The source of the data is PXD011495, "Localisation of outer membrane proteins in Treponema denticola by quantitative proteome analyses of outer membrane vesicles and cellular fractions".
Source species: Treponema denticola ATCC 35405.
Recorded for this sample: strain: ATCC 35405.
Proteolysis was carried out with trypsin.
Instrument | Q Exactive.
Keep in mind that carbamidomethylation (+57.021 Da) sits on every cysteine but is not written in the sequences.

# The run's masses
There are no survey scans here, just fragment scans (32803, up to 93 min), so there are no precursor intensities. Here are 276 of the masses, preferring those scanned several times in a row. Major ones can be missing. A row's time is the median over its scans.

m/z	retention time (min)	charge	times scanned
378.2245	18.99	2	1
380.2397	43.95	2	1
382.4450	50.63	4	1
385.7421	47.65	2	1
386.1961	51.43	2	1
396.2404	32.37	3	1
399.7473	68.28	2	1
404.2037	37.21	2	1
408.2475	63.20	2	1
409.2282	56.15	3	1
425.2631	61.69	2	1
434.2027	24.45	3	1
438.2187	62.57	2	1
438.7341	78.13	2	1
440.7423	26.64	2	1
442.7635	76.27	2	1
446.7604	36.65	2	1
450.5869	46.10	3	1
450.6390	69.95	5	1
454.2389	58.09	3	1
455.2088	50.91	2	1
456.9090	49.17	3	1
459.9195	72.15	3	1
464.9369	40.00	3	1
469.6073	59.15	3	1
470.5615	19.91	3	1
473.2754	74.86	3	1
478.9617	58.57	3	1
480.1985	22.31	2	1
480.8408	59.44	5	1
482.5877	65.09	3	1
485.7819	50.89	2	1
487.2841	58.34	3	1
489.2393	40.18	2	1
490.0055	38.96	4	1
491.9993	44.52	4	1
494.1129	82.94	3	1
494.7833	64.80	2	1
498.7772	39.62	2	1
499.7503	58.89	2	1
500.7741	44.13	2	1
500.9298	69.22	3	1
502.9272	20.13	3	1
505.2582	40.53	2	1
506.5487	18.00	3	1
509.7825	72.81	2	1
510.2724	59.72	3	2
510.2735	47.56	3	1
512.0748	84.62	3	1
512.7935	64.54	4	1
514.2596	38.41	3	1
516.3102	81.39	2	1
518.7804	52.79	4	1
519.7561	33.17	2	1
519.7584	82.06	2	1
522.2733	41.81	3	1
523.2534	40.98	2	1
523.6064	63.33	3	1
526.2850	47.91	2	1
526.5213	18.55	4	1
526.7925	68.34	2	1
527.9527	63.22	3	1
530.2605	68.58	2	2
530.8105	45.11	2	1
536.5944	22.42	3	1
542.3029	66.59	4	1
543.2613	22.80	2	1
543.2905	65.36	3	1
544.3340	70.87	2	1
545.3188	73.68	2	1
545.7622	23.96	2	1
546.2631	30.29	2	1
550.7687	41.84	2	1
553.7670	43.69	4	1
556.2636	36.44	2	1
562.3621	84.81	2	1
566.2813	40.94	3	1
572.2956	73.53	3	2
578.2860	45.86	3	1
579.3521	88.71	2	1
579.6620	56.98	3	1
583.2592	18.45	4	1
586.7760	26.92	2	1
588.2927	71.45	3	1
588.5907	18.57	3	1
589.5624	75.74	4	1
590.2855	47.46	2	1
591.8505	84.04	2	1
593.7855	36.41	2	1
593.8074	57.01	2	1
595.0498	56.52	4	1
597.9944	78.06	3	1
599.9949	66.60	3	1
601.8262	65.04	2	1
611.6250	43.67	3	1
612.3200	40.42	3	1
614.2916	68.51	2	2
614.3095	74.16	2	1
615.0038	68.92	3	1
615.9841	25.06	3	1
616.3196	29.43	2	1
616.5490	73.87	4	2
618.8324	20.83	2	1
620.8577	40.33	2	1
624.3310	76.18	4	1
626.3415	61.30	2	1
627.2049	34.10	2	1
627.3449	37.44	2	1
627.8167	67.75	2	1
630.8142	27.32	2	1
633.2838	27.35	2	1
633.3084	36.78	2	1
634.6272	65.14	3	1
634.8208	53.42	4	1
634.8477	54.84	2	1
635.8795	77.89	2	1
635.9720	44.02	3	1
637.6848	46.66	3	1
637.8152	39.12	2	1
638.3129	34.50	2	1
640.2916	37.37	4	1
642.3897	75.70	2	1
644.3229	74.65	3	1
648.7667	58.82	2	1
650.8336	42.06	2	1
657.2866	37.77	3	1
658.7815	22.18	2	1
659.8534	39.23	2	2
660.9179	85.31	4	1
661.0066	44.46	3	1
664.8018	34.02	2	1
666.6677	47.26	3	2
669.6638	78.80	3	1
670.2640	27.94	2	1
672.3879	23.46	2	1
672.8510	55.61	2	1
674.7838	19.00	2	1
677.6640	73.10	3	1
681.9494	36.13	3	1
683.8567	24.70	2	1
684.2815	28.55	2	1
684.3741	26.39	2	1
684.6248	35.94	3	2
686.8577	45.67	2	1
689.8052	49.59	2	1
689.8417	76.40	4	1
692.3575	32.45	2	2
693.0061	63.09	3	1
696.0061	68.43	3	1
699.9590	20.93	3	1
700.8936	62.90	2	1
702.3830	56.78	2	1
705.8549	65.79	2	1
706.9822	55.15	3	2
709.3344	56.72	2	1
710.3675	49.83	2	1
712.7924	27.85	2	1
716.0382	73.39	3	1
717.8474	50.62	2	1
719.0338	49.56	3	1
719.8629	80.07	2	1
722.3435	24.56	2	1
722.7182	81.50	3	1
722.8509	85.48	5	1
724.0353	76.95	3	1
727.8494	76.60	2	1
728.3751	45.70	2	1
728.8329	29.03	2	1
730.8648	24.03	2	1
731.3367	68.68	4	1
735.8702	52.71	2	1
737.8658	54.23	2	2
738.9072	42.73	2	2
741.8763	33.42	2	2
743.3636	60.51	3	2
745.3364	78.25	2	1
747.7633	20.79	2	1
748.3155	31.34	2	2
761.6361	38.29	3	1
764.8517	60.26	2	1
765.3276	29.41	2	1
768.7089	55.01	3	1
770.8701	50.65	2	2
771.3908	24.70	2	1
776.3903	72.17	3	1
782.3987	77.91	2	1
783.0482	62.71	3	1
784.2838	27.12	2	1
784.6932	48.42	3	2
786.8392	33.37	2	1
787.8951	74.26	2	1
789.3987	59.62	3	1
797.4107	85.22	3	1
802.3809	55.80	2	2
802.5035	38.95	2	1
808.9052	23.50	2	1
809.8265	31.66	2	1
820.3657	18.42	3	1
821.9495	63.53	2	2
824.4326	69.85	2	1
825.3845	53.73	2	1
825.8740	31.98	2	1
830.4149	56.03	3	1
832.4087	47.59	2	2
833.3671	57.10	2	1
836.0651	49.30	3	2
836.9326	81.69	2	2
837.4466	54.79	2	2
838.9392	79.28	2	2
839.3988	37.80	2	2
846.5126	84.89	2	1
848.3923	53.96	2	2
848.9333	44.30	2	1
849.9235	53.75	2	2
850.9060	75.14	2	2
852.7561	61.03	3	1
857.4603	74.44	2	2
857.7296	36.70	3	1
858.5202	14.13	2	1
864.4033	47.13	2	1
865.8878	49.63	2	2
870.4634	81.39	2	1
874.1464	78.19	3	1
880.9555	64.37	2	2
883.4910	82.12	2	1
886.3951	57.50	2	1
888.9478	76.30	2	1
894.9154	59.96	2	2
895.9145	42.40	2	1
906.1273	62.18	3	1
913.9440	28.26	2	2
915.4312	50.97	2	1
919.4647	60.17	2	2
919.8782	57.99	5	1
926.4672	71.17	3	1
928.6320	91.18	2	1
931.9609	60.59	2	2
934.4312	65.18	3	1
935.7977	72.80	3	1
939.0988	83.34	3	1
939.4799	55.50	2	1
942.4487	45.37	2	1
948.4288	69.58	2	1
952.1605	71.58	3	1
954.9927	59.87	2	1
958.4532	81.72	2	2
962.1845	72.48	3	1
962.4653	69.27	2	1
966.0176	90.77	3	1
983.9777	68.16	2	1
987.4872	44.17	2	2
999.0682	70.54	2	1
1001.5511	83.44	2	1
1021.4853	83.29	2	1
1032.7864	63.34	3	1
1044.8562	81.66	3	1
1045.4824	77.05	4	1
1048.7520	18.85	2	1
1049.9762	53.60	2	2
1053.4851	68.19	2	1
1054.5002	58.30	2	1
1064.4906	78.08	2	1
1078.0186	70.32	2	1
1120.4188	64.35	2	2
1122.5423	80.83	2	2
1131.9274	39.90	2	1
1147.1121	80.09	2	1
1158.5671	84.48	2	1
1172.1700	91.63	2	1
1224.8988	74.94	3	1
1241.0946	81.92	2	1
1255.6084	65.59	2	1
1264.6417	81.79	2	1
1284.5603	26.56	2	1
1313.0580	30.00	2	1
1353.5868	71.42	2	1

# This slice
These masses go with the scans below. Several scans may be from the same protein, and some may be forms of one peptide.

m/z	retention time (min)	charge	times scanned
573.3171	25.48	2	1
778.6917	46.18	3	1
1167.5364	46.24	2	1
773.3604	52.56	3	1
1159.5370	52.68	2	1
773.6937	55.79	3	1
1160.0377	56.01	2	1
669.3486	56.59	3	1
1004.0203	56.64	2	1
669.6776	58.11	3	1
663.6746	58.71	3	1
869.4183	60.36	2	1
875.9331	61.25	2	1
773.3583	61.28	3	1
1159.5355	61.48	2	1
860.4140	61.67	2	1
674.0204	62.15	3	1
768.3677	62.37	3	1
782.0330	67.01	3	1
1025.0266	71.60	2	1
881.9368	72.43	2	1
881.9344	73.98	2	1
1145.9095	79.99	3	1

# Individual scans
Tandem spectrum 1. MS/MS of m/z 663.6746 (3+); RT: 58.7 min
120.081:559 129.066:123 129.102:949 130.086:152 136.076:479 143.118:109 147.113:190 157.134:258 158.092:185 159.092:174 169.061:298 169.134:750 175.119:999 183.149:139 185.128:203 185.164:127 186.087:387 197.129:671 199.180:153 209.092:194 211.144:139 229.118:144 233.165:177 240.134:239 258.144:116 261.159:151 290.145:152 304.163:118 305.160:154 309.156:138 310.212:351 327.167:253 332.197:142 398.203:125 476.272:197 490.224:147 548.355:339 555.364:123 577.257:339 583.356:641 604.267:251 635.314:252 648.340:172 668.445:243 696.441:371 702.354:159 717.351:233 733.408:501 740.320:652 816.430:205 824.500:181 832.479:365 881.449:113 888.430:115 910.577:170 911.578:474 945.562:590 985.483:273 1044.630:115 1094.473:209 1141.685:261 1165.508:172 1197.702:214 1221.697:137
Peak assignments: {"y1": 175.119, "y2": 290.145, "y4": 490.224, "y5": 577.257, "y6": 740.320, "y10": 1094.473, "y11": 1165.508, "b5": 583.356, "b6": 696.441, "b7": 824.500, "y1-17": 158.092, "a5": 555.364, "a6": 668.445, "imm. Y": 136.076}
Possible identities:
- LRELAIQASN(-17.03)GIYSAEDR (70%)
- none of these (30%)
Source protein: Flagellin (TDE_1475, Q73MN3), if the peptide is right

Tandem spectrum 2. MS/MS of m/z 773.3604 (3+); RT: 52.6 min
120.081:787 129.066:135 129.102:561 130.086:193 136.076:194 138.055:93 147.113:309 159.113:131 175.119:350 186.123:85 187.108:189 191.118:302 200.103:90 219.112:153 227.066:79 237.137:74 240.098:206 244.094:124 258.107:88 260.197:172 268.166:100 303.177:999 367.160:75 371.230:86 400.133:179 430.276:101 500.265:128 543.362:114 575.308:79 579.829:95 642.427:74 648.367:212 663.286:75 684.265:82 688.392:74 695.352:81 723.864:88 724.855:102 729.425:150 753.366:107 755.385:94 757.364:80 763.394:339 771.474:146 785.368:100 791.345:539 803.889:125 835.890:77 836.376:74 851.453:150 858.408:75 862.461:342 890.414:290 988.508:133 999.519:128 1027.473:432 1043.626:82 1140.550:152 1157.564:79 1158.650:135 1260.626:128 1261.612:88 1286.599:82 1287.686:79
Peak assignments: {"y1": 175.119, "y2": 303.177, "y5": 663.286, "y7": 791.345, "y8": 890.414, "y9": 1027.473, "y10": 1140.550, "y14^2+": 785.368, "y15^2+": 835.890, "b2": 219.112, "y14-64^2+": 753.366, "y15-64^2+": 803.889, "a2": 191.118, "imm. F": 120.081}
Possible identities:
- FAQDSVTGPM(+15.99)QLHVGANMDQR (99%)
Source protein: Flagellin (TDE_1475, Q73MN3)

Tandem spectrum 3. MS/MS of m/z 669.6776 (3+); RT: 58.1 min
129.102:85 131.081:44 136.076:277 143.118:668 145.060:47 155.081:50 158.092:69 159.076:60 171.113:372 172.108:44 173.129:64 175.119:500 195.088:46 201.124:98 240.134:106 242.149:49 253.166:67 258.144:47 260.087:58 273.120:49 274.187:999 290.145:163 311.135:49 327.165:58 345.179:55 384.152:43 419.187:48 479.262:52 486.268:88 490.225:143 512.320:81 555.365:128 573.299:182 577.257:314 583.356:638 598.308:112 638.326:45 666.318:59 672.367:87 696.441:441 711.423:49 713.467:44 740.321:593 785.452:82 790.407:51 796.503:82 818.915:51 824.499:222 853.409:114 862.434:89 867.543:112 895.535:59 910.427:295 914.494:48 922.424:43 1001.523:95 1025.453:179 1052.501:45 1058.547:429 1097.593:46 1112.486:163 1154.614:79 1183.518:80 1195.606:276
Peak assignments: {"y1": 175.119, "y2": 290.145, "y3": 419.187, "y4": 490.225, "y5": 577.257, "y6": 740.321, "y7": 853.409, "y8": 910.427, "y9": 1025.453, "y10": 1112.486, "y11": 1183.518, "b4": 512.320, "b5": 583.356, "b6": 696.441, "b7": 824.499, "b8": 895.535, "b10": 1097.593, "b11": 1154.614, "y1-17": 158.092, "y2-17": 273.120, "b2-17": 253.166, "a5": 555.365, "a7": 796.503, "a8": 867.543, "int(AS-28)": 131.081, "int(GI-28)": 143.118, "int(AS)": 159.076, "int(GI)": 171.113, "int(IQ)": 242.149, "int(SN(+0.98)G)": 260.087, "imm. Y": 136.076}
Possible identities:
- LRELAIQASN(+0.98)GIYSAEDR (99%)
Source protein: Flagellin (TDE_1475, Q73MN3)

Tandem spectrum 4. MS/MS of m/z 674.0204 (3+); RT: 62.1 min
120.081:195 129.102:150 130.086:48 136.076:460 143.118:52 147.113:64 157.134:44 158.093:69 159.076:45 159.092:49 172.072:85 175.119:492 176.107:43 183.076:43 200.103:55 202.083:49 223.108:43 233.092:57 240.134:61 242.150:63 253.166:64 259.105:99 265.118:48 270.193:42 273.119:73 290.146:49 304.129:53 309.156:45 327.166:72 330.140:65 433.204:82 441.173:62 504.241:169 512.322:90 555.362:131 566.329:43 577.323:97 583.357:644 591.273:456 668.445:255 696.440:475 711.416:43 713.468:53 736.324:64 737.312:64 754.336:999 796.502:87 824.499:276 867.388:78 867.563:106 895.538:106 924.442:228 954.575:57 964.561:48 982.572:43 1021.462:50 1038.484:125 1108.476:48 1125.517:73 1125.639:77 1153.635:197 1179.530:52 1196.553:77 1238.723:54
Relative to scan 3, the neutral mass is about 13.03 Da heavier. Recurring here: that scan's b4, b5, b6, b7, b8, y1 and y2. Moved by the same mass: that scan's y9 to 1038.484, y10 to 1125.517, y11 to 1196.553.
Peak assignments: {"y1": 175.119, "y2": 290.146, "y3": 433.204, "y4": 504.241, "y5": 591.273, "y6": 754.336, "y8": 924.442, "y9": 1038.484, "y10": 1125.517, "y11": 1196.553, "b2": 270.193, "b4": 512.322, "b5": 583.357, "b6": 696.440, "b7": 824.499, "b8": 895.538, "b9": 982.572, "b11": 1153.635, "b11^2+": 577.323, "y1-17": 158.093, "y2-17": 273.119, "y6-18": 736.324, "y6-17": 737.312, "y9-17": 1021.462, "y11-17": 1179.530, "b2-17": 253.166, "b5-17": 566.329, "b9-18": 964.561, "a5": 555.362, "a6": 668.445, "a7": 796.502, "a9": 954.575, "a11": 1125.639, "int(AS)": 159.076, "int(NG)": 172.072, "int(QA)": 200.103, "int(SN)": 202.083, "int(IQ)": 242.150, "int(SNG)": 259.105, "int(ASNG)": 330.140, "imm. Y": 136.076}
Possible identities:
- LRELAIQASNGIYSAE(+14.02)DR (90%)
Source protein: Flagellin (TDE_1475, Q73MN3)

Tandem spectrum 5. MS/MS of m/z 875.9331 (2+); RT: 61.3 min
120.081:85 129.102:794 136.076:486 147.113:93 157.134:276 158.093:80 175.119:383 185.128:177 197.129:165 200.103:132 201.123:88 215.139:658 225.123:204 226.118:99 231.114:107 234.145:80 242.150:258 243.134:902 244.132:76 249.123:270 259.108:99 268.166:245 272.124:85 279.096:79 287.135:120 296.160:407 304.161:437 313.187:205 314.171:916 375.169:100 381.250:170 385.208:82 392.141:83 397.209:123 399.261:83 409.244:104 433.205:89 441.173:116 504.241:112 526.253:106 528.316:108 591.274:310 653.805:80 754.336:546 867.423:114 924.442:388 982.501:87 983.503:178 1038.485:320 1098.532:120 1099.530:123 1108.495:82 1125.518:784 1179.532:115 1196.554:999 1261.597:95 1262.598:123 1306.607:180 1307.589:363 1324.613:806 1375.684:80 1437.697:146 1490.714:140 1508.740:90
Peak assignments: no assignments
Possible identities: no reliable match

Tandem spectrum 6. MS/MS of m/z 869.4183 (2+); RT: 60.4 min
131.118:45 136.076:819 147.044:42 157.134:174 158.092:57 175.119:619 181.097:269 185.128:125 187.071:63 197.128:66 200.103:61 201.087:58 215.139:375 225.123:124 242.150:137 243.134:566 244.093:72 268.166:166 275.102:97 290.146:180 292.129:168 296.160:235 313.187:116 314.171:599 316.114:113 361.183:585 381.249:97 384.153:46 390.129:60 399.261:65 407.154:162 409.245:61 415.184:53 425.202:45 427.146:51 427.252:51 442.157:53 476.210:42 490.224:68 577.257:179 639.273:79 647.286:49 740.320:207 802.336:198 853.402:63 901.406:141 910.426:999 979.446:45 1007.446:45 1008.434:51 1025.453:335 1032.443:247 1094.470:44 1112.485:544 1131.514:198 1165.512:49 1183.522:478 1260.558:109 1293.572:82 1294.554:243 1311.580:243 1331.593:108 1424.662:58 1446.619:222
Compared with scan 3, the neutral mass is about 269.19 Da lighter. The peaks in common include that scan's y4, y5, y6, y7, y8, y9, y10 and y11. Shifted by that mass: scan 3's b4 to 243.134 (b2 here), b5 to 314.171 (b3 here), b6 to 427.252 (b4 here).
Peak assignments: {"y1": 175.119, "y2": 290.146, "y4": 490.224, "y5": 577.257, "y6": 740.320, "y7": 853.402, "y8": 910.426, "y9": 1025.453, "y10": 1112.485, "y11": 1183.522, "y12": 1311.580, "y13": 1424.662, "b2": 243.134, "b3": 314.171, "b4": 427.252, "y1-17": 158.092, "y9-18": 1007.446, "y9-17": 1008.434, "y10-18": 1094.470, "y11-18": 1165.512, "y12-18": 1293.572, "y12-17": 1294.554, "y12-18^2+": 647.286, "b2-18": 225.123, "b3-18": 296.160, "b4-18": 409.245, "a2": 215.139, "a4": 399.261, "int(LA-28)": 157.134, "int(LA)": 185.128, "int(QA)": 200.103, "int(AE)": 201.087, "int(IQ)": 242.150, "int(AIQ)": 313.187, "int(AED)": 316.114, "imm. Y": 136.076}
Possible identities:
- ELAIQASN(+0.98)GIYSAEDR (99%)
Source protein: Flagellin (TDE_1475, Q73MN3)

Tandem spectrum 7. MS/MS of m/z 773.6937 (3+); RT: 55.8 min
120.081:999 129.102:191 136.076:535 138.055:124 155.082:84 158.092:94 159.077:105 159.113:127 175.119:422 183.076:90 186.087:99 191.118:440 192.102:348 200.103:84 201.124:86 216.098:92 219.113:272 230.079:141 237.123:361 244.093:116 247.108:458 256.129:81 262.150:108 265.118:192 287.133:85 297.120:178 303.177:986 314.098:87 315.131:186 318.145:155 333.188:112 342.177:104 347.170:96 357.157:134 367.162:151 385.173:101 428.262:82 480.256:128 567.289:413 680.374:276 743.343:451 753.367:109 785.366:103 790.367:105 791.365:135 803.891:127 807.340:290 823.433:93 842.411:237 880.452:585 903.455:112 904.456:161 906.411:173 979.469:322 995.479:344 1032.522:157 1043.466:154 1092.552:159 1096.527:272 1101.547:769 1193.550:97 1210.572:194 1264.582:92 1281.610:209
Peak assignments: {"y1": 175.119, "y2": 303.177, "y7": 807.340, "y8": 906.411, "y9": 1043.466, "y14^2+": 785.366, "b2": 219.113, "b3": 347.170, "y1-17": 158.092, "y7-64": 743.343, "y8-64": 842.411, "y9-64": 979.469, "y10-64": 1092.552, "y14-64^2+": 753.367, "a2": 191.118, "int(TGP)": 256.129, "int(AQD)": 315.131, "int(VGAN)": 342.177, "int(PMQ)": 357.157, "imm. F": 120.081}
Possible identities:
- FAQDSVTGPMQLHVGANM(+15.99)DQR isolated at M+1 (90%)
Source protein: Flagellin (TDE_1475, Q73MN3)

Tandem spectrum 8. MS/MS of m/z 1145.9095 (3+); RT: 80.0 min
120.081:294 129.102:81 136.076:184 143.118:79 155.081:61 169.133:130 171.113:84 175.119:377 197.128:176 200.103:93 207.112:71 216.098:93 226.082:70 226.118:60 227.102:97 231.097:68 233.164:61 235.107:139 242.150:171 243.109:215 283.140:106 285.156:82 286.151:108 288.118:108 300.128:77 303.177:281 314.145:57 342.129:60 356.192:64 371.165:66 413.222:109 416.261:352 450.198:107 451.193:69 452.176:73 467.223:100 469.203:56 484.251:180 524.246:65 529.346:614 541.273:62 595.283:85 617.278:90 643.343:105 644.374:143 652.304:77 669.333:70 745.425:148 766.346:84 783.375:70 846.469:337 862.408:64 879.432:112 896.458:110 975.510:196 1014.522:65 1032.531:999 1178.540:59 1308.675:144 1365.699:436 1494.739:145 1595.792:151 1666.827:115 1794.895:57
Peak assignments: {"y1": 175.119, "y2": 303.177, "y3": 416.261, "y4": 529.346, "y5": 644.374, "y6": 745.425, "y7": 846.469, "y8": 975.510, "y9": 1032.531, "y11": 1308.675, "y12": 1365.699, "y13": 1494.739, "y14": 1595.792, "y15": 1666.827, "y16": 1794.895, "b2": 171.113, "b3": 285.156, "b5": 484.251, "b6": 541.273, "b7": 669.333, "b8": 783.375, "b9": 896.458, "y2-17": 286.151, "y9-18": 1014.522, "b5-17": 467.223, "b6-17": 524.246, "b7-17": 652.304, "b8-17": 766.346, "b9-17": 879.432, "a2": 143.118, "int(QA)": 200.103, "int(SF-28)": 207.112, "int(TE)": 231.097, "int(SF)": 235.107, "int(IQ)": 242.150, "int(NQ)": 243.109, "int(TEG)": 288.118, "int(GQN)": 300.128, "int(NQA)": 314.145, "int(LNQ)": 356.192, "int(NQAG)": 371.165, "imm. F": 120.081, "imm. Y": 136.076}
Possible identities:
- GLNQAGQNIQNGVSFIQATEGYLGETTDIIQR (99%)
Source protein: Flagellin (TDE_1475, Q73MN3)

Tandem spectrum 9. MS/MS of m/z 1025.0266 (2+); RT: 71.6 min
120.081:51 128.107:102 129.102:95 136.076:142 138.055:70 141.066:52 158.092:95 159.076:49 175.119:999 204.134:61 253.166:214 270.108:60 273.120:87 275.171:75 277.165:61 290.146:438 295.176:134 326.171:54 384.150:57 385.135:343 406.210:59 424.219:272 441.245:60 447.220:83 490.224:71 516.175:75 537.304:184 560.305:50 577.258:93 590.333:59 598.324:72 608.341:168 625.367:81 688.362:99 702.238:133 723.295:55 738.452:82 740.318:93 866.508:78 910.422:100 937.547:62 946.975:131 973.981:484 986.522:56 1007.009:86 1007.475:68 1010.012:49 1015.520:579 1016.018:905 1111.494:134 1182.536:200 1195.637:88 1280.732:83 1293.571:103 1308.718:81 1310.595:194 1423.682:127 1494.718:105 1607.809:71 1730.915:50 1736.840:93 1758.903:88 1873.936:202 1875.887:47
Compared with scan 3, the neutral mass is about 42.03 Da heavier. Recurring here: that scan's y1, y2, y4, y5, y6 and y8.
Peak assignments: {"y1": 175.119, "y2": 290.146, "y4": 490.224, "y5": 577.258, "y6": 740.318, "y8": 910.422, "y10": 1111.494, "y11": 1182.536, "y12": 1310.595, "y13": 1423.682, "y14": 1494.718, "y15": 1607.809, "y16": 1736.840, "y17^2+": 946.975, "y1-17": 158.092, "y2-17": 273.120, "y6-17": 723.295, "y12-17": 1293.571, "a1": 129.102, "prec-18^2+": 1016.018, "int(AS-18)": 141.066, "int(AS)": 159.076, "imm. Y": 136.076}
Possible identities:
- (+43.01)-LRELAIQASNGIYSAEDR (90%)
Source protein: Flagellin (TDE_1475, Q73MN3)

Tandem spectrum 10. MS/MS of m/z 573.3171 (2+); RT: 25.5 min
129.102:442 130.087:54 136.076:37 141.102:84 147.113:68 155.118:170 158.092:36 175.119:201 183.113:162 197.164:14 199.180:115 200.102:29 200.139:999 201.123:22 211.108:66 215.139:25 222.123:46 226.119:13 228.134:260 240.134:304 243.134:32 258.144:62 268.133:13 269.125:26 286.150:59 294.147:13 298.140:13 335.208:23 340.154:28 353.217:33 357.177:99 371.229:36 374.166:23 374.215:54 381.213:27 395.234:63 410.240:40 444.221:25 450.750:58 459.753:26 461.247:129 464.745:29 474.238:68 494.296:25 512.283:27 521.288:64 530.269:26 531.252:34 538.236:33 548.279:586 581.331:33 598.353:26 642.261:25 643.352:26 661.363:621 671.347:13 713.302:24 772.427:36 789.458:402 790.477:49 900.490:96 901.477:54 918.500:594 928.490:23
Peak assignments: {"y1": 175.119, "y3": 374.215, "y4": 461.247, "y5": 548.279, "y6": 661.363, "y7": 789.458, "y7^2+": 395.234, "y8": 918.500, "y8^2+": 459.753, "b2": 228.134, "b3": 357.177, "b5": 598.353, "b7": 772.427, "y1-17": 158.092, "y2-17": 286.150, "y4-17": 444.221, "y5-18": 530.269, "y5-17": 531.252, "y6-18": 643.352, "y8-18": 900.490, "y8-17": 901.477, "y8-18^2+": 450.750, "b2-17": 211.108, "b3-17": 340.154, "b5-17": 581.331, "a2": 200.139, "int(LS-18)": 183.113, "int(AQ)": 200.102, "int(LS)": 201.123, "int(IE-28)": 215.139, "int(EK-18)": 240.134, "int(IE)": 243.134, "int(EK)": 258.144, "int(IEK-18)": 353.217, "int(IEK)": 371.229, "int(SSAQ)": 374.166}
Possible identities:
- NIEKLSSAQR (99%)
Source protein: Flagellin (TDE_1475, Q73MN3)

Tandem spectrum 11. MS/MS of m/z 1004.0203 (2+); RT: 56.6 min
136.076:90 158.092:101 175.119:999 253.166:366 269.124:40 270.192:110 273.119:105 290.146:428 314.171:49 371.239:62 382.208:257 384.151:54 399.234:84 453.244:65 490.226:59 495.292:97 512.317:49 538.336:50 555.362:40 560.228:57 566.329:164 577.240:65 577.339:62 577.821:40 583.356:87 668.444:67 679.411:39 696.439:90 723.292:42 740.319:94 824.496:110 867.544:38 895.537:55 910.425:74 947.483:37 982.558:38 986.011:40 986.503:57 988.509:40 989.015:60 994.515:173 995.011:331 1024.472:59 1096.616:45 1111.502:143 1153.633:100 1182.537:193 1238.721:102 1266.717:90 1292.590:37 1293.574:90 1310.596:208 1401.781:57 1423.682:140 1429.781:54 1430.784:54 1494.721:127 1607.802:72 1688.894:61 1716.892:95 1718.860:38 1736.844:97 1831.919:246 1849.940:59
Peak assignments: {"y1": 175.119, "y2": 290.146, "y4": 490.226, "y6": 740.319, "y8": 910.425, "y9": 1024.472, "y10": 1111.502, "y11": 1182.537, "y12": 1310.596, "y13": 1423.682, "y14": 1494.721, "y15": 1607.802, "y16": 1736.844, "b2": 270.192, "b3": 399.234, "b4": 512.317, "b5": 583.356, "b6": 696.439, "b7": 824.496, "b8": 895.537, "b10": 1096.616, "b11": 1153.633, "b12": 1266.717, "b13": 1429.781, "b16": 1716.892, "b17": 1831.919, "y1-17": 158.092, "y2-17": 273.119, "y5-17": 560.228, "y6-17": 723.292, "y12-18": 1292.590, "y12-17": 1293.574, "b2-17": 253.166, "b3-17": 382.208, "b4-17": 495.292, "b5-17": 566.329, "b6-17": 679.411, "a3": 371.239, "a5": 555.362, "a6": 668.444, "a8": 867.544, "a12": 1238.721, "a13": 1401.781, "a16": 1688.894, "prec-18^2+": 994.515, "prec-17^2+": 995.011, "int(ELA)": 314.171, "imm. Y": 136.076, "b13 isotope": 1430.784}
Possible identities:
- LRELAIQASNGIYSAEDR isolated at M+1 (99%)
Source protein: Flagellin (TDE_1475, Q73MN3)

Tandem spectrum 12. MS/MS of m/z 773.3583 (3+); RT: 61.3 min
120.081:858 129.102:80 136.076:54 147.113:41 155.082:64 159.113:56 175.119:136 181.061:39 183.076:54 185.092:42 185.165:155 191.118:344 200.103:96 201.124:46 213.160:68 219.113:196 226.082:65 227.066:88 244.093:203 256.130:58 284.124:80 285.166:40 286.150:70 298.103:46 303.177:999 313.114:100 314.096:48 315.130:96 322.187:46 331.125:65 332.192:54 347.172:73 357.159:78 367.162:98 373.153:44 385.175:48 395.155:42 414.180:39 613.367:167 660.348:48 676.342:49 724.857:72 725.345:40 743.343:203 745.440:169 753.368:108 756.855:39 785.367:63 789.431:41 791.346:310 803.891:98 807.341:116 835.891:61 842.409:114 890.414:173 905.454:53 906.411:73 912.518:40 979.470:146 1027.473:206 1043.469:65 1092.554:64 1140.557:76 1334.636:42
The same precursor as scan 2, but 9 min later. Recurring here: that scan's y1, y2, y7, y8, y9, y10, y14^2+ and y15^2+.
Peak assignments: {"y1": 175.119, "y2": 303.177, "y7": 791.346, "y8": 890.414, "y9": 1027.473, "y10": 1140.557, "y13^2+": 756.855, "y14^2+": 785.367, "y15^2+": 835.891, "b2": 219.113, "b3": 347.172, "y2-18": 285.166, "y2-17": 286.150, "y13-64^2+": 724.857, "y14-64^2+": 753.368, "y15-64^2+": 803.891, "a2": 191.118, "int(GP)": 155.082, "int(AQ)": 200.103, "int(VT)": 201.124, "int(QD)": 244.093, "int(TGP)": 256.130, "int(QDS-18)": 313.114, "int(AQD)": 315.130, "int(QDS)": 331.125, "int(PM(+15.99)Q)": 373.153, "imm. F": 120.081}
Possible identities:
- FAQDSVTGPM(+15.99)QLHVGANMDQR (99%)
Source protein: Flagellin (TDE_1475, Q73MN3)

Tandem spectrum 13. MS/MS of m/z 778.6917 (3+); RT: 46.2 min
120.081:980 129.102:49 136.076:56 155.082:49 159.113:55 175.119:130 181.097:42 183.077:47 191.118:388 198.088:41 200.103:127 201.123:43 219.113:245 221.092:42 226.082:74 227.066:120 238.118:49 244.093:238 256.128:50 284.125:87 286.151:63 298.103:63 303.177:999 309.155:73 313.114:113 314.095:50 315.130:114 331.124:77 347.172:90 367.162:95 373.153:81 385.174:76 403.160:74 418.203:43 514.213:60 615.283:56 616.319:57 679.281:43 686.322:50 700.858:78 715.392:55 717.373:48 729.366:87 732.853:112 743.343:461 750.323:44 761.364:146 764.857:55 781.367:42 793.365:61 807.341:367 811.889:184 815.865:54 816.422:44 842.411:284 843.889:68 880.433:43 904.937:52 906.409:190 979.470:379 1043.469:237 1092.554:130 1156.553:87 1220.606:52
Against scan 2, the neutral mass is about 15.99 Da heavier. The peaks in common include that scan's b2, y1 and y2. Moved by the same mass: scan 2's y5 to 679.281, y7 to 807.341, y8 to 906.409, y9 to 1043.469, y10 to 1156.553.
Peak assignments: {"y1": 175.119, "y2": 303.177, "y3": 418.203, "y5": 679.281, "y6": 750.323, "y7": 807.341, "y8": 906.409, "y9": 1043.469, "y10": 1156.553, "y13^2+": 764.857, "y14^2+": 793.365, "y15^2+": 843.889, "b2": 219.113, "b3": 347.172, "y2-17": 286.151, "y5-64": 615.283, "y6-64": 686.322, "y7-64": 743.343, "y8-64": 842.411, "y9-64": 979.470, "y10-64": 1092.554, "y11-64": 1220.606, "y13-64^2+": 732.853, "y14-64^2+": 761.364, "y15-64^2+": 811.889, "a2": 191.118, "int(GP)": 155.082, "int(AQ)": 200.103, "int(VT)": 201.123, "int(TGP-18)": 238.118, "int(QD)": 244.093, "int(TGP)": 256.128, "int(QDS-18)": 313.114, "int(AQD)": 315.130, "int(QDS)": 331.124, "int(PM(+15.99)Q)": 373.153, "imm. F": 120.081}
Possible identities:
- FAQDSVTGPM(+15.99)QLHVGANM(+15.99)DQR (99%)
Source protein: Flagellin (TDE_1475, Q73MN3)

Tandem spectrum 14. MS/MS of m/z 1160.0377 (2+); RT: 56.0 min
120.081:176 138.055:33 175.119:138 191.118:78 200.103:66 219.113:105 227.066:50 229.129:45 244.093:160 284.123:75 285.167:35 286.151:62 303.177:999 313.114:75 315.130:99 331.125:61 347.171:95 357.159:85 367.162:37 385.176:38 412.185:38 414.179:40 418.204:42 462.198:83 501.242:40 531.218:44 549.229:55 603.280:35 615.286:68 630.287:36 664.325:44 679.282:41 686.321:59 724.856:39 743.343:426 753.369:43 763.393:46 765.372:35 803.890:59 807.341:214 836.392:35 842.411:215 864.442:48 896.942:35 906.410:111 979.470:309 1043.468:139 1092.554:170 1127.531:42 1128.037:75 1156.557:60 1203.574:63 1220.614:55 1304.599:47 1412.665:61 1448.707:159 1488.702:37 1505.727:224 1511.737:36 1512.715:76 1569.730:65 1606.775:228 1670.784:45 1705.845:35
Peak assignments: {"y1": 175.119, "y2": 303.177, "y3": 418.204, "y5": 679.282, "y7": 807.341, "y8": 906.410, "y9": 1043.468, "y10": 1156.557, "y13": 1512.715, "y14": 1569.730, "y15": 1670.784, "b2": 219.113, "b3": 347.171, "b4": 462.198, "b5": 549.229, "b13": 1412.665, "b14": 1511.737, "y2-18": 285.167, "y2-17": 286.151, "y4-64": 501.242, "y5-64": 615.286, "y6-64": 686.321, "y7-64": 743.343, "y8-64": 842.411, "y9-64": 979.470, "y10-64": 1092.554, "y11-64": 1220.614, "y13-64": 1448.707, "y14-64": 1505.727, "y15-64": 1606.775, "y16-64": 1705.845, "b5-18": 531.218, "b6-18": 630.287, "a2": 191.118, "prec-64^2+": 1127.531, "int(AQ)": 200.103, "int(QD)": 244.093, "int(QDS-18)": 313.114, "int(AQD)": 315.130, "int(QDS)": 331.125, "int(PMQ)": 357.159, "int(GPMQ)": 414.179, "imm. F": 120.081, "prec-64^2+ isotope": 1128.037}
Possible identities:
- FAQDSVTGPMQLHVGANM(+15.99)DQR isolated at M+1 (99%)
Source protein: Flagellin (TDE_1475, Q73MN3)

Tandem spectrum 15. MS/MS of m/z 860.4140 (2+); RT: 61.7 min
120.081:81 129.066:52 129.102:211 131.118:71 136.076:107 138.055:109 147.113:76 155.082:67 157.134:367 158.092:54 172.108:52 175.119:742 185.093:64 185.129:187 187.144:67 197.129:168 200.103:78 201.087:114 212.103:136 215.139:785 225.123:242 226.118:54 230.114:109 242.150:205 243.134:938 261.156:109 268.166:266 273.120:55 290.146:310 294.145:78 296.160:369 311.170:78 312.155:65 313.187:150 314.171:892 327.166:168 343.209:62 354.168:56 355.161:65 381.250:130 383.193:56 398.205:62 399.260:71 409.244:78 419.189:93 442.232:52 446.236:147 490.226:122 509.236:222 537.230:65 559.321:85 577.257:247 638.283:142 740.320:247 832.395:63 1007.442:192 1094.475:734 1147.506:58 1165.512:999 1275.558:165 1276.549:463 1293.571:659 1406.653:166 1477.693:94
Against scan 6, this peptide measures about 18.01 Da lighter. Recurring here: that scan's b2, b3, y1, y2, y4, y5 and y6. Shifted by that mass: scan 6's y9 to 1007.442, y10 to 1094.475, y11 to 1165.512, y12 to 1293.571, y13 to 1406.653.
Peak assignments: {"y1": 175.119, "y2": 290.146, "y3": 419.189, "y4": 490.226, "y5": 577.257, "y6": 740.320, "y9": 1007.442, "y10": 1094.475, "y11": 1165.512, "y12": 1293.571, "y13": 1406.653, "y14": 1477.693, "b2": 243.134, "b3": 314.171, "y1-17": 158.092, "y2-17": 273.120, "y11-18": 1147.506, "y12-18": 1275.558, "y12-17": 1276.549, "y12-18^2+": 638.283, "b2-18": 225.123, "b3-18": 296.160, "b4-18": 409.244, "a2": 215.139, "int(LA-28)": 157.134, "int(QA-28)": 172.108, "int(LA)": 185.129, "int(QA)": 200.103, "int(AE)": 201.087, "int(IQ)": 242.150, "int(AIQ)": 313.187, "int(SN(-17.03)GI)": 355.161, "imm. Y": 136.076}
Possible identities:
- ELAIQASN(-17.03)GIYSAEDR (70%)
- none of these (30%)
Source protein: Flagellin (TDE_1475, Q73MN3), if the peptide is right

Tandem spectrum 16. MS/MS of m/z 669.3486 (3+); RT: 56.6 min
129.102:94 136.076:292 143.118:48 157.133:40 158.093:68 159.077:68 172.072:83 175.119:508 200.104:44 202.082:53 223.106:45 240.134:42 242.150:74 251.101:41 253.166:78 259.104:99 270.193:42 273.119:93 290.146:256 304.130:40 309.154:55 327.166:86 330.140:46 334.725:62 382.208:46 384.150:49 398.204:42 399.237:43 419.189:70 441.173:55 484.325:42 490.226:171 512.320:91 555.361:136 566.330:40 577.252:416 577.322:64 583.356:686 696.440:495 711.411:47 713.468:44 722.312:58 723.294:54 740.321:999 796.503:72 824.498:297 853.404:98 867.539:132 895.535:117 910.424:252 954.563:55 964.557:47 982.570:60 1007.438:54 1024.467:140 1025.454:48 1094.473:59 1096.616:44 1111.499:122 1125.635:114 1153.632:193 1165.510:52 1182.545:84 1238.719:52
Against scan 3, this peptide measures about 0.99 Da lighter. Recurring here: scan 3's y1, y2, y3, y4, y5, y6, y7 and y8. Moved by the same mass: that scan's b10 to 1096.616, b11 to 1153.632, y9 to 1024.467, y10 to 1111.499, y11 to 1182.545.
Peak assignments: {"y1": 175.119, "y2": 290.146, "y3": 419.189, "y4": 490.226, "y5": 577.252, "y6": 740.321, "y7": 853.404, "y8": 910.424, "y9": 1024.467, "y10": 1111.499, "y11": 1182.545, "b2": 270.193, "b3": 399.237, "b4": 512.320, "b5": 583.356, "b6": 696.440, "b7": 824.498, "b8": 895.535, "b9": 982.570, "b10": 1096.616, "b11": 1153.632, "b11^2+": 577.322, "y1-17": 158.093, "y2-17": 273.119, "y6-18": 722.312, "y6-17": 723.294, "y9-17": 1007.438, "y10-17": 1094.473, "y11-17": 1165.510, "b2-17": 253.166, "b3-17": 382.208, "b5-17": 566.330, "b9-18": 964.557, "a4": 484.325, "a5": 555.361, "a7": 796.503, "a8": 867.539, "a11": 1125.635, "int(AS)": 159.077, "int(NG)": 172.072, "int(QA)": 200.104, "int(SN)": 202.082, "int(YS-28)": 223.106, "int(IQ)": 242.150, "int(YS)": 251.101, "int(SNG)": 259.104, "int(ASNG)": 330.140, "imm. Y": 136.076}
Possible identities:
- LRELAIQASNGIYSAEDR (99%)
Source protein: Flagellin (TDE_1475, Q73MN3)

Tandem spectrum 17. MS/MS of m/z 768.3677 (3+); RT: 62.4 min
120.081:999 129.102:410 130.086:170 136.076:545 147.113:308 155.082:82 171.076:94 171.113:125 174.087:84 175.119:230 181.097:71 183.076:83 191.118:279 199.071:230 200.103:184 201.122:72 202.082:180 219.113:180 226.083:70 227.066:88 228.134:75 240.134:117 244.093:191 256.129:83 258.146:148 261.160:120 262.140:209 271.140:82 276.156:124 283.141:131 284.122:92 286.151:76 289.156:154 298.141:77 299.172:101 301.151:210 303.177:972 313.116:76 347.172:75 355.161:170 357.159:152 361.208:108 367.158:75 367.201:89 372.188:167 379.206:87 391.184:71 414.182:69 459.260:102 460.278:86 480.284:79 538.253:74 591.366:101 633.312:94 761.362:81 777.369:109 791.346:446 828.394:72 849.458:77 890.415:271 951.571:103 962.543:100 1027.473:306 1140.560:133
Peak assignments: {"y1": 175.119, "y2": 303.177, "y7": 791.346, "y8": 890.415, "y9": 1027.473, "y10": 1140.560, "y14^2+": 777.369, "b2": 219.113, "b3": 347.172, "y2-17": 286.151, "a2": 191.118, "int(VGA)": 228.134, "int(VTG-18)": 240.134, "int(TGP)": 256.129, "int(VTG)": 258.146, "int(PMQ)": 357.159, "int(QLH)": 379.206, "int(GPMQ)": 414.182, "imm. F": 120.081}
Possible identities:
- FAQDSVTGPMQLHVGANMDQR isolated at M+1 (90%)
Source protein: Flagellin (TDE_1475, Q73MN3)

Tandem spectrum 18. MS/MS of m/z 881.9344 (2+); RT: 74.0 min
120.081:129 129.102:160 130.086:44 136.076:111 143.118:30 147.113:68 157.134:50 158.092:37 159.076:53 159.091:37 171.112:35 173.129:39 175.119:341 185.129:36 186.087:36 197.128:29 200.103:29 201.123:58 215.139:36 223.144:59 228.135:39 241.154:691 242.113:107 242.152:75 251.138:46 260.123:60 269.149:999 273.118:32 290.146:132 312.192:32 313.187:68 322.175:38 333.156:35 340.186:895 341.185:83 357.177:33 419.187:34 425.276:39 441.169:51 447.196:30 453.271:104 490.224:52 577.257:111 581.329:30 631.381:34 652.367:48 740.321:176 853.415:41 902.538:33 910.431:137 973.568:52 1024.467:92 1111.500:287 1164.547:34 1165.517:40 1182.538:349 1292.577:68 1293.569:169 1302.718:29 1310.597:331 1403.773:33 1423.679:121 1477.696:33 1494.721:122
Against scan 6, this peptide measures about 25.03 Da heavier. Recurring here: scan 6's y1, y2, y4, y5, y6 and y8.
Peak assignments: {"y1": 175.119, "y2": 290.146, "y3": 419.187, "y4": 490.224, "y5": 577.257, "y6": 740.321, "y8": 910.431, "y9": 1024.467, "y10": 1111.500, "y11": 1182.538, "y12": 1310.597, "y13": 1423.679, "y14": 1494.721, "b2": 269.149, "b3": 340.186, "b4": 453.271, "b5": 581.329, "b6": 652.367, "y1-17": 158.092, "y2-17": 273.118, "y11-17": 1165.517, "y12-18": 1292.577, "y12-17": 1293.569, "y14-17": 1477.696, "b2-18": 251.138, "b3-18": 322.175, "a2": 241.154, "a3": 312.192, "a4": 425.276, "int(GI-28)": 143.118, "int(LA-28)": 157.134, "int(AS)": 159.076, "int(GI)": 171.112, "int(LA)": 185.129, "int(QA)": 200.103, "int(IQ)": 242.152, "int(AIQ)": 313.187, "imm. Y": 136.076}
Possible identities:
- (+26.02)-ELAIQASNGIYSAEDR (90%)
Source protein: Flagellin (TDE_1475, Q73MN3)

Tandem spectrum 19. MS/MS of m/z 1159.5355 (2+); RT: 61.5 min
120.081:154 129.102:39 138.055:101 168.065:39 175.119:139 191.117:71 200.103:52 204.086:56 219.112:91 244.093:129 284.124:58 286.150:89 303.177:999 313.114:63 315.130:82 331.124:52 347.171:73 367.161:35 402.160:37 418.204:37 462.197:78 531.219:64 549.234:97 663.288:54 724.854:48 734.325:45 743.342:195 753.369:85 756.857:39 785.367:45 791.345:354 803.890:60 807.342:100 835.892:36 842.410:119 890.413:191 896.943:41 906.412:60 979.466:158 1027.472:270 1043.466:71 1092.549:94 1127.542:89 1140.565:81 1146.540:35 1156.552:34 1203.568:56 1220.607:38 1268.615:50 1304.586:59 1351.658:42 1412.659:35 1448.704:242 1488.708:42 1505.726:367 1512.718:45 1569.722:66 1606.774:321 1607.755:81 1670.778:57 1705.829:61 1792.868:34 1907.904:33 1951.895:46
Same neutral mass as scan 2, in a different charge state, but 9 min later. Recurring here: scan 2's y2, y5, y7, y8, y9, y10, y14^2+ and y15^2+.
Peak assignments: {"y1": 175.119, "y2": 303.177, "y3": 418.204, "y5": 663.288, "y6": 734.325, "y7": 791.345, "y8": 890.413, "y9": 1027.472, "y10": 1140.565, "y11": 1268.615, "y13^2+": 756.857, "y14": 1569.722, "y14^2+": 785.367, "y15": 1670.778, "y15^2+": 835.892, "b2": 219.112, "b3": 347.171, "b4": 462.197, "b5": 549.234, "y2-17": 286.150, "y12-64": 1351.658, "y13-64": 1448.704, "y13-64^2+": 724.854, "y14-64": 1505.726, "y14-64^2+": 753.369, "y15-64": 1606.774, "y15-64^2+": 803.890, "y17-64": 1792.868, "y18-64": 1907.904, "b5-18": 531.219, "b17-64": 1705.829, "b19-64": 1951.895, "a2": 191.117, "prec-64^2+": 1127.542, "int(AQ)": 200.103, "int(QD)": 244.093, "int(QDS-18)": 313.114, "int(AQD)": 315.130, "int(QDS)": 331.124, "int(AQDS)": 402.160, "imm. F": 120.081}
Possible identities:
- FAQDSVTGPM(+15.99)QLHVGANMDQR (99%)
Source protein: Flagellin (TDE_1475, Q73MN3)

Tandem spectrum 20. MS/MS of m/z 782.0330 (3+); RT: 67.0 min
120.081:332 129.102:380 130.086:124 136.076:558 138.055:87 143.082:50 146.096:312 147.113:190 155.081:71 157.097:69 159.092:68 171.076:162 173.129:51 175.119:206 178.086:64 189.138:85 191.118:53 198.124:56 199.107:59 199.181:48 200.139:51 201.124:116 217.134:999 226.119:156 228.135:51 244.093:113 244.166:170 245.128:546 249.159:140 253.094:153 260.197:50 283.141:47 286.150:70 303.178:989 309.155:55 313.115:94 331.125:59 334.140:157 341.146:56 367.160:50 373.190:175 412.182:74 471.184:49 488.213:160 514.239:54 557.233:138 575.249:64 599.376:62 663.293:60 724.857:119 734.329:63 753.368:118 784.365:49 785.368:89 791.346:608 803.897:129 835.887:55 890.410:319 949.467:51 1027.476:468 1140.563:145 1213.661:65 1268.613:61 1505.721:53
Relative to scan 2, this peptide measures about 26.02 Da heavier. The peaks in common include scan 2's y2, y5, y7, y8, y9, y10, y14^2+ and y15^2+. Shifted by that mass: scan 2's b2 to 245.128.
Peak assignments: {"y1": 175.119, "y2": 303.178, "y5": 663.293, "y6": 734.329, "y7": 791.346, "y8": 890.410, "y9": 1027.476, "y9^2+": 514.239, "y10": 1140.563, "y11": 1268.613, "y14^2+": 785.368, "y15^2+": 835.887, "b2": 245.128, "b3": 373.190, "b4": 488.213, "b5": 575.249, "y2-17": 286.150, "y14-64": 1505.721, "y14-64^2+": 753.368, "y15-64^2+": 803.897, "b4-17": 471.184, "b5-18": 557.233, "a1": 146.096, "a2": 217.134, "int(VG-28)": 129.102, "int(GP)": 155.081, "int(VG)": 157.097, "int(VT-28)": 173.129, "int(VT)": 201.124, "int(VGA)": 228.135, "int(QD)": 244.093, "int(QDS-18)": 313.115, "int(QDS)": 331.125, "imm. F": 120.081}
Possible identities:
- (+26.02)-FAQDSVTGPM(+15.99)QLHVGANMDQR (90%)
Source protein: Flagellin (TDE_1475, Q73MN3)

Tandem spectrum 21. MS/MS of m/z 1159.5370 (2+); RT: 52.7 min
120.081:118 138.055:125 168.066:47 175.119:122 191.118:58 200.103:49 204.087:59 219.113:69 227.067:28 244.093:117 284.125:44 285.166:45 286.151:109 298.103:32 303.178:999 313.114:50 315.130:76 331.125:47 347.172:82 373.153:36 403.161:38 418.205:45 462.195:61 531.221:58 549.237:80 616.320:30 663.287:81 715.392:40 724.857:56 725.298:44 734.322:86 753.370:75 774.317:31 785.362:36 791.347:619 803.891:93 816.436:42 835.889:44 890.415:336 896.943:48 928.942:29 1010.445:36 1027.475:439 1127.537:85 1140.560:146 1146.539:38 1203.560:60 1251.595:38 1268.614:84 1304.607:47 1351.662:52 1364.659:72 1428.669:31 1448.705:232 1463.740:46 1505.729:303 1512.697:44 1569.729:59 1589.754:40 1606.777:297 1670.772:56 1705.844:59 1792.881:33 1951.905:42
Same neutral mass as scan 2, at another charge and at about the same time. Shared peaks include that scan's y2, y5, y7, y8, y9, y10, y14^2+ and y15^2+.
Peak assignments: {"y1": 175.119, "y2": 303.178, "y3": 418.205, "y5": 663.287, "y6": 734.322, "y7": 791.347, "y8": 890.415, "y9": 1027.475, "y10": 1140.560, "y11": 1268.614, "y13": 1512.697, "y14": 1569.729, "y14^2+": 785.362, "y15": 1670.772, "y15^2+": 835.889, "y17^2+": 928.942, "b2": 219.113, "b3": 347.172, "b4": 462.195, "b13": 1428.669, "y2-18": 285.166, "y2-17": 286.151, "y7-17": 774.317, "y9-17": 1010.445, "y11-17": 1251.595, "y12-64": 1351.662, "y13-64": 1448.705, "y14-64": 1505.729, "y14-64^2+": 753.370, "y15-64": 1606.777, "y15-64^2+": 803.891, "y16-64": 1705.844, "y17-64": 1792.881, "y17-64^2+": 896.943, "b5-18": 531.221, "b13-64": 1364.659, "b19-64": 1951.905, "a2": 191.118, "prec-64^2+": 1127.537, "int(AQ)": 200.103, "int(QD)": 244.093, "int(QDS-18)": 313.114, "int(AQD)": 315.130, "int(QDS)": 331.125, "int(PM(+15.99)Q)": 373.153, "imm. F": 120.081}
Possible identities:
- FAQDSVTGPM(+15.99)QLHVGANMDQR (99%)
Source protein: Flagellin (TDE_1475, Q73MN3)

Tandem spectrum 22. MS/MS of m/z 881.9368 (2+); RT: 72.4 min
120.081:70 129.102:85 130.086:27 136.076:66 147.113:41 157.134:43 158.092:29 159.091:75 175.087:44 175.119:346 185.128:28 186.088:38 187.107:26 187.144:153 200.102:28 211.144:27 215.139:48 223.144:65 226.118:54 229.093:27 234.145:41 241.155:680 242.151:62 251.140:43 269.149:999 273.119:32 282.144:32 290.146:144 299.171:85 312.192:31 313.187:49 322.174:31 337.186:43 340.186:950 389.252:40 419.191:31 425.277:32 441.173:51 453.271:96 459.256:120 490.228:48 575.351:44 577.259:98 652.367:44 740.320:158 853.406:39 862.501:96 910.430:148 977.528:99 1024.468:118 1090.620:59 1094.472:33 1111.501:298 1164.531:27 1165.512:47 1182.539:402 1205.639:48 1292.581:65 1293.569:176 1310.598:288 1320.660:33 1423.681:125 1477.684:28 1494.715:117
Same precursor as scan 18, but 2 min earlier. The peaks in common include that scan's y6, y8, y9, y10, y11, y12, y13 and y14.
Peak assignments: {"y1": 175.119, "y2": 290.146, "y3": 419.191, "y4": 490.228, "y5": 577.259, "y6": 740.320, "y7": 853.406, "y8": 910.430, "y9": 1024.468, "y10": 1111.501, "y11": 1182.539, "y12": 1310.598, "y13": 1423.681, "y14": 1494.715, "b2": 269.149, "b3": 340.186, "b4": 453.271, "b6": 652.367, "y1-17": 158.092, "y2-17": 273.119, "y10-17": 1094.472, "y11-18": 1164.531, "y11-17": 1165.512, "y12-18": 1292.581, "y12-17": 1293.569, "y14-17": 1477.684, "b2-18": 251.140, "b3-18": 322.174, "a2": 241.155, "a3": 312.192, "a4": 425.277, "int(LA-28)": 157.134, "int(LA)": 185.128, "int(QA)": 200.102, "int(IQ)": 242.151, "int(AIQ)": 313.187, "imm. Y": 136.076}
Possible identities:
- (+26.02)-ELAIQASNGIYSAEDR (90%)
Source protein: Flagellin (TDE_1475, Q73MN3)

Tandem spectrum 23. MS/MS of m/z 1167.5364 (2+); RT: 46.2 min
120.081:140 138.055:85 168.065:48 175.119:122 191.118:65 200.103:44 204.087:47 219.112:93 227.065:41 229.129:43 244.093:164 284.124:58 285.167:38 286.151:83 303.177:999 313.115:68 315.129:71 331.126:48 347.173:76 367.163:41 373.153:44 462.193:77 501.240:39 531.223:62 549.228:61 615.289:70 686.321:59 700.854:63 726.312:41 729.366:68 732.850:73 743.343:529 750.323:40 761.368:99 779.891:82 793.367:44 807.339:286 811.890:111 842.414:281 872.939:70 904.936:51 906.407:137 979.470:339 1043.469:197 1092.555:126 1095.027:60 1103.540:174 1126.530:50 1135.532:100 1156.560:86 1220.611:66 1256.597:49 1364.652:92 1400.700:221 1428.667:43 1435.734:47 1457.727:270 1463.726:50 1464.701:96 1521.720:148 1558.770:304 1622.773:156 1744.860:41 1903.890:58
The same neutral mass as scan 13, at another charge and at about the same time. Recurring here: scan 13's y1, y2, y6, y7, y8, y9, y10 and y14^2+.
Peak assignments: {"y1": 175.119, "y2": 303.177, "y6": 750.323, "y7": 807.339, "y8": 906.407, "y9": 1043.469, "y10": 1156.560, "y14^2+": 793.367, "b2": 219.112, "b3": 347.173, "b4": 462.193, "b5": 549.228, "b13": 1428.667, "y2-18": 285.167, "y2-17": 286.151, "y4-64": 501.240, "y5-64": 615.289, "y6-64": 686.321, "y7-64": 743.343, "y8-64": 842.414, "y9-64": 979.470, "y10-64": 1092.555, "y11-64": 1220.611, "y13-64": 1464.701, "y14-64": 1521.720, "y14-64^2+": 761.368, "y15-64": 1622.773, "b5-18": 531.223, "b13-64": 1364.652, "b14-64": 1463.726, "a2": 191.118, "prec-64^2+": 1135.532, "int(QDS-18)": 313.115, "int(AQD)": 315.129, "int(QDS)": 331.126, "int(PM(+15.99)Q)": 373.153, "imm. F": 120.081}
Possible identities:
- FAQDSVTGPM(+15.99)QLHVGANM(+15.99)DQR (99%)
Source protein: Flagellin (TDE_1475, Q73MN3)

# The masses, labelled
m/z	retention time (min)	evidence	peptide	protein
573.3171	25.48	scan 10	NIEKLSSAQR	Flagellin (Q73MN3)
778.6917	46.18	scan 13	FAQDSVTGPM(+15.99)QLHVGANM(+15.99)DQR	Flagellin (Q73MN3)
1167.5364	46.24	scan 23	FAQDSVTGPM(+15.99)QLHVGANM(+15.99)DQR	Flagellin (Q73MN3)
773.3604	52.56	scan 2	FAQDSVTGPM(+15.99)QLHVGANMDQR	Flagellin (Q73MN3)
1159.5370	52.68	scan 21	FAQDSVTGPM(+15.99)QLHVGANMDQR	Flagellin (Q73MN3)
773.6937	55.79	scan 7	FAQDSVTGPMQLHVGANM(+15.99)DQR isolated at M+1	Flagellin (Q73MN3)
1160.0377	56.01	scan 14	FAQDSVTGPMQLHVGANM(+15.99)DQR isolated at M+1	Flagellin (Q73MN3)
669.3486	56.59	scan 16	LRELAIQASNGIYSAEDR	Flagellin (Q73MN3)
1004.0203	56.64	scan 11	LRELAIQASNGIYSAEDR isolated at M+1	Flagellin (Q73MN3)
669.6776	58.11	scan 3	LRELAIQASN(+0.98)GIYSAEDR	Flagellin (Q73MN3)
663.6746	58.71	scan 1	LRELAIQASN(-17.03)GIYSAEDR (uncertain)	Flagellin (Q73MN3), if the peptide is right
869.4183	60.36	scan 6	ELAIQASN(+0.98)GIYSAEDR	Flagellin (Q73MN3)
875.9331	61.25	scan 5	unlabelled	-
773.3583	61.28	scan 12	FAQDSVTGPM(+15.99)QLHVGANMDQR	Flagellin (Q73MN3)
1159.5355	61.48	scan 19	FAQDSVTGPM(+15.99)QLHVGANMDQR	Flagellin (Q73MN3)
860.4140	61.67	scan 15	ELAIQASN(-17.03)GIYSAEDR (uncertain)	Flagellin (Q73MN3), if the peptide is right
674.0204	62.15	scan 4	LRELAIQASNGIYSAE(+14.02)DR	Flagellin (Q73MN3)
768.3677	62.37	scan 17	FAQDSVTGPMQLHVGANMDQR isolated at M+1	Flagellin (Q73MN3)
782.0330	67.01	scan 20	(+26.02)-FAQDSVTGPM(+15.99)QLHVGANMDQR	Flagellin (Q73MN3)
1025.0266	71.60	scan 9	(+43.01)-LRELAIQASNGIYSAEDR	Flagellin (Q73MN3)
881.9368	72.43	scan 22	(+26.02)-ELAIQASNGIYSAEDR	Flagellin (Q73MN3)
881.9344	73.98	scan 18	(+26.02)-ELAIQASNGIYSAEDR	Flagellin (Q73MN3)
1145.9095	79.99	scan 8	GLNQAGQNIQNGVSFIQATEGYLGETTDIIQR	Flagellin (Q73MN3)

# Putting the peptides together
- Scans 2, 3, 4, 6, 7, 8, 9, 10, 11, 12, 13, 14, 16, 17, 18, 19, 20, 21, 22 and 23: 5 peptides of Flagellin (TDE_1475, Q73MN3). These scans cover residues 26-35, 58-107 and 140-160 of its 285 residues. Scans 1 and 15 may belong here too.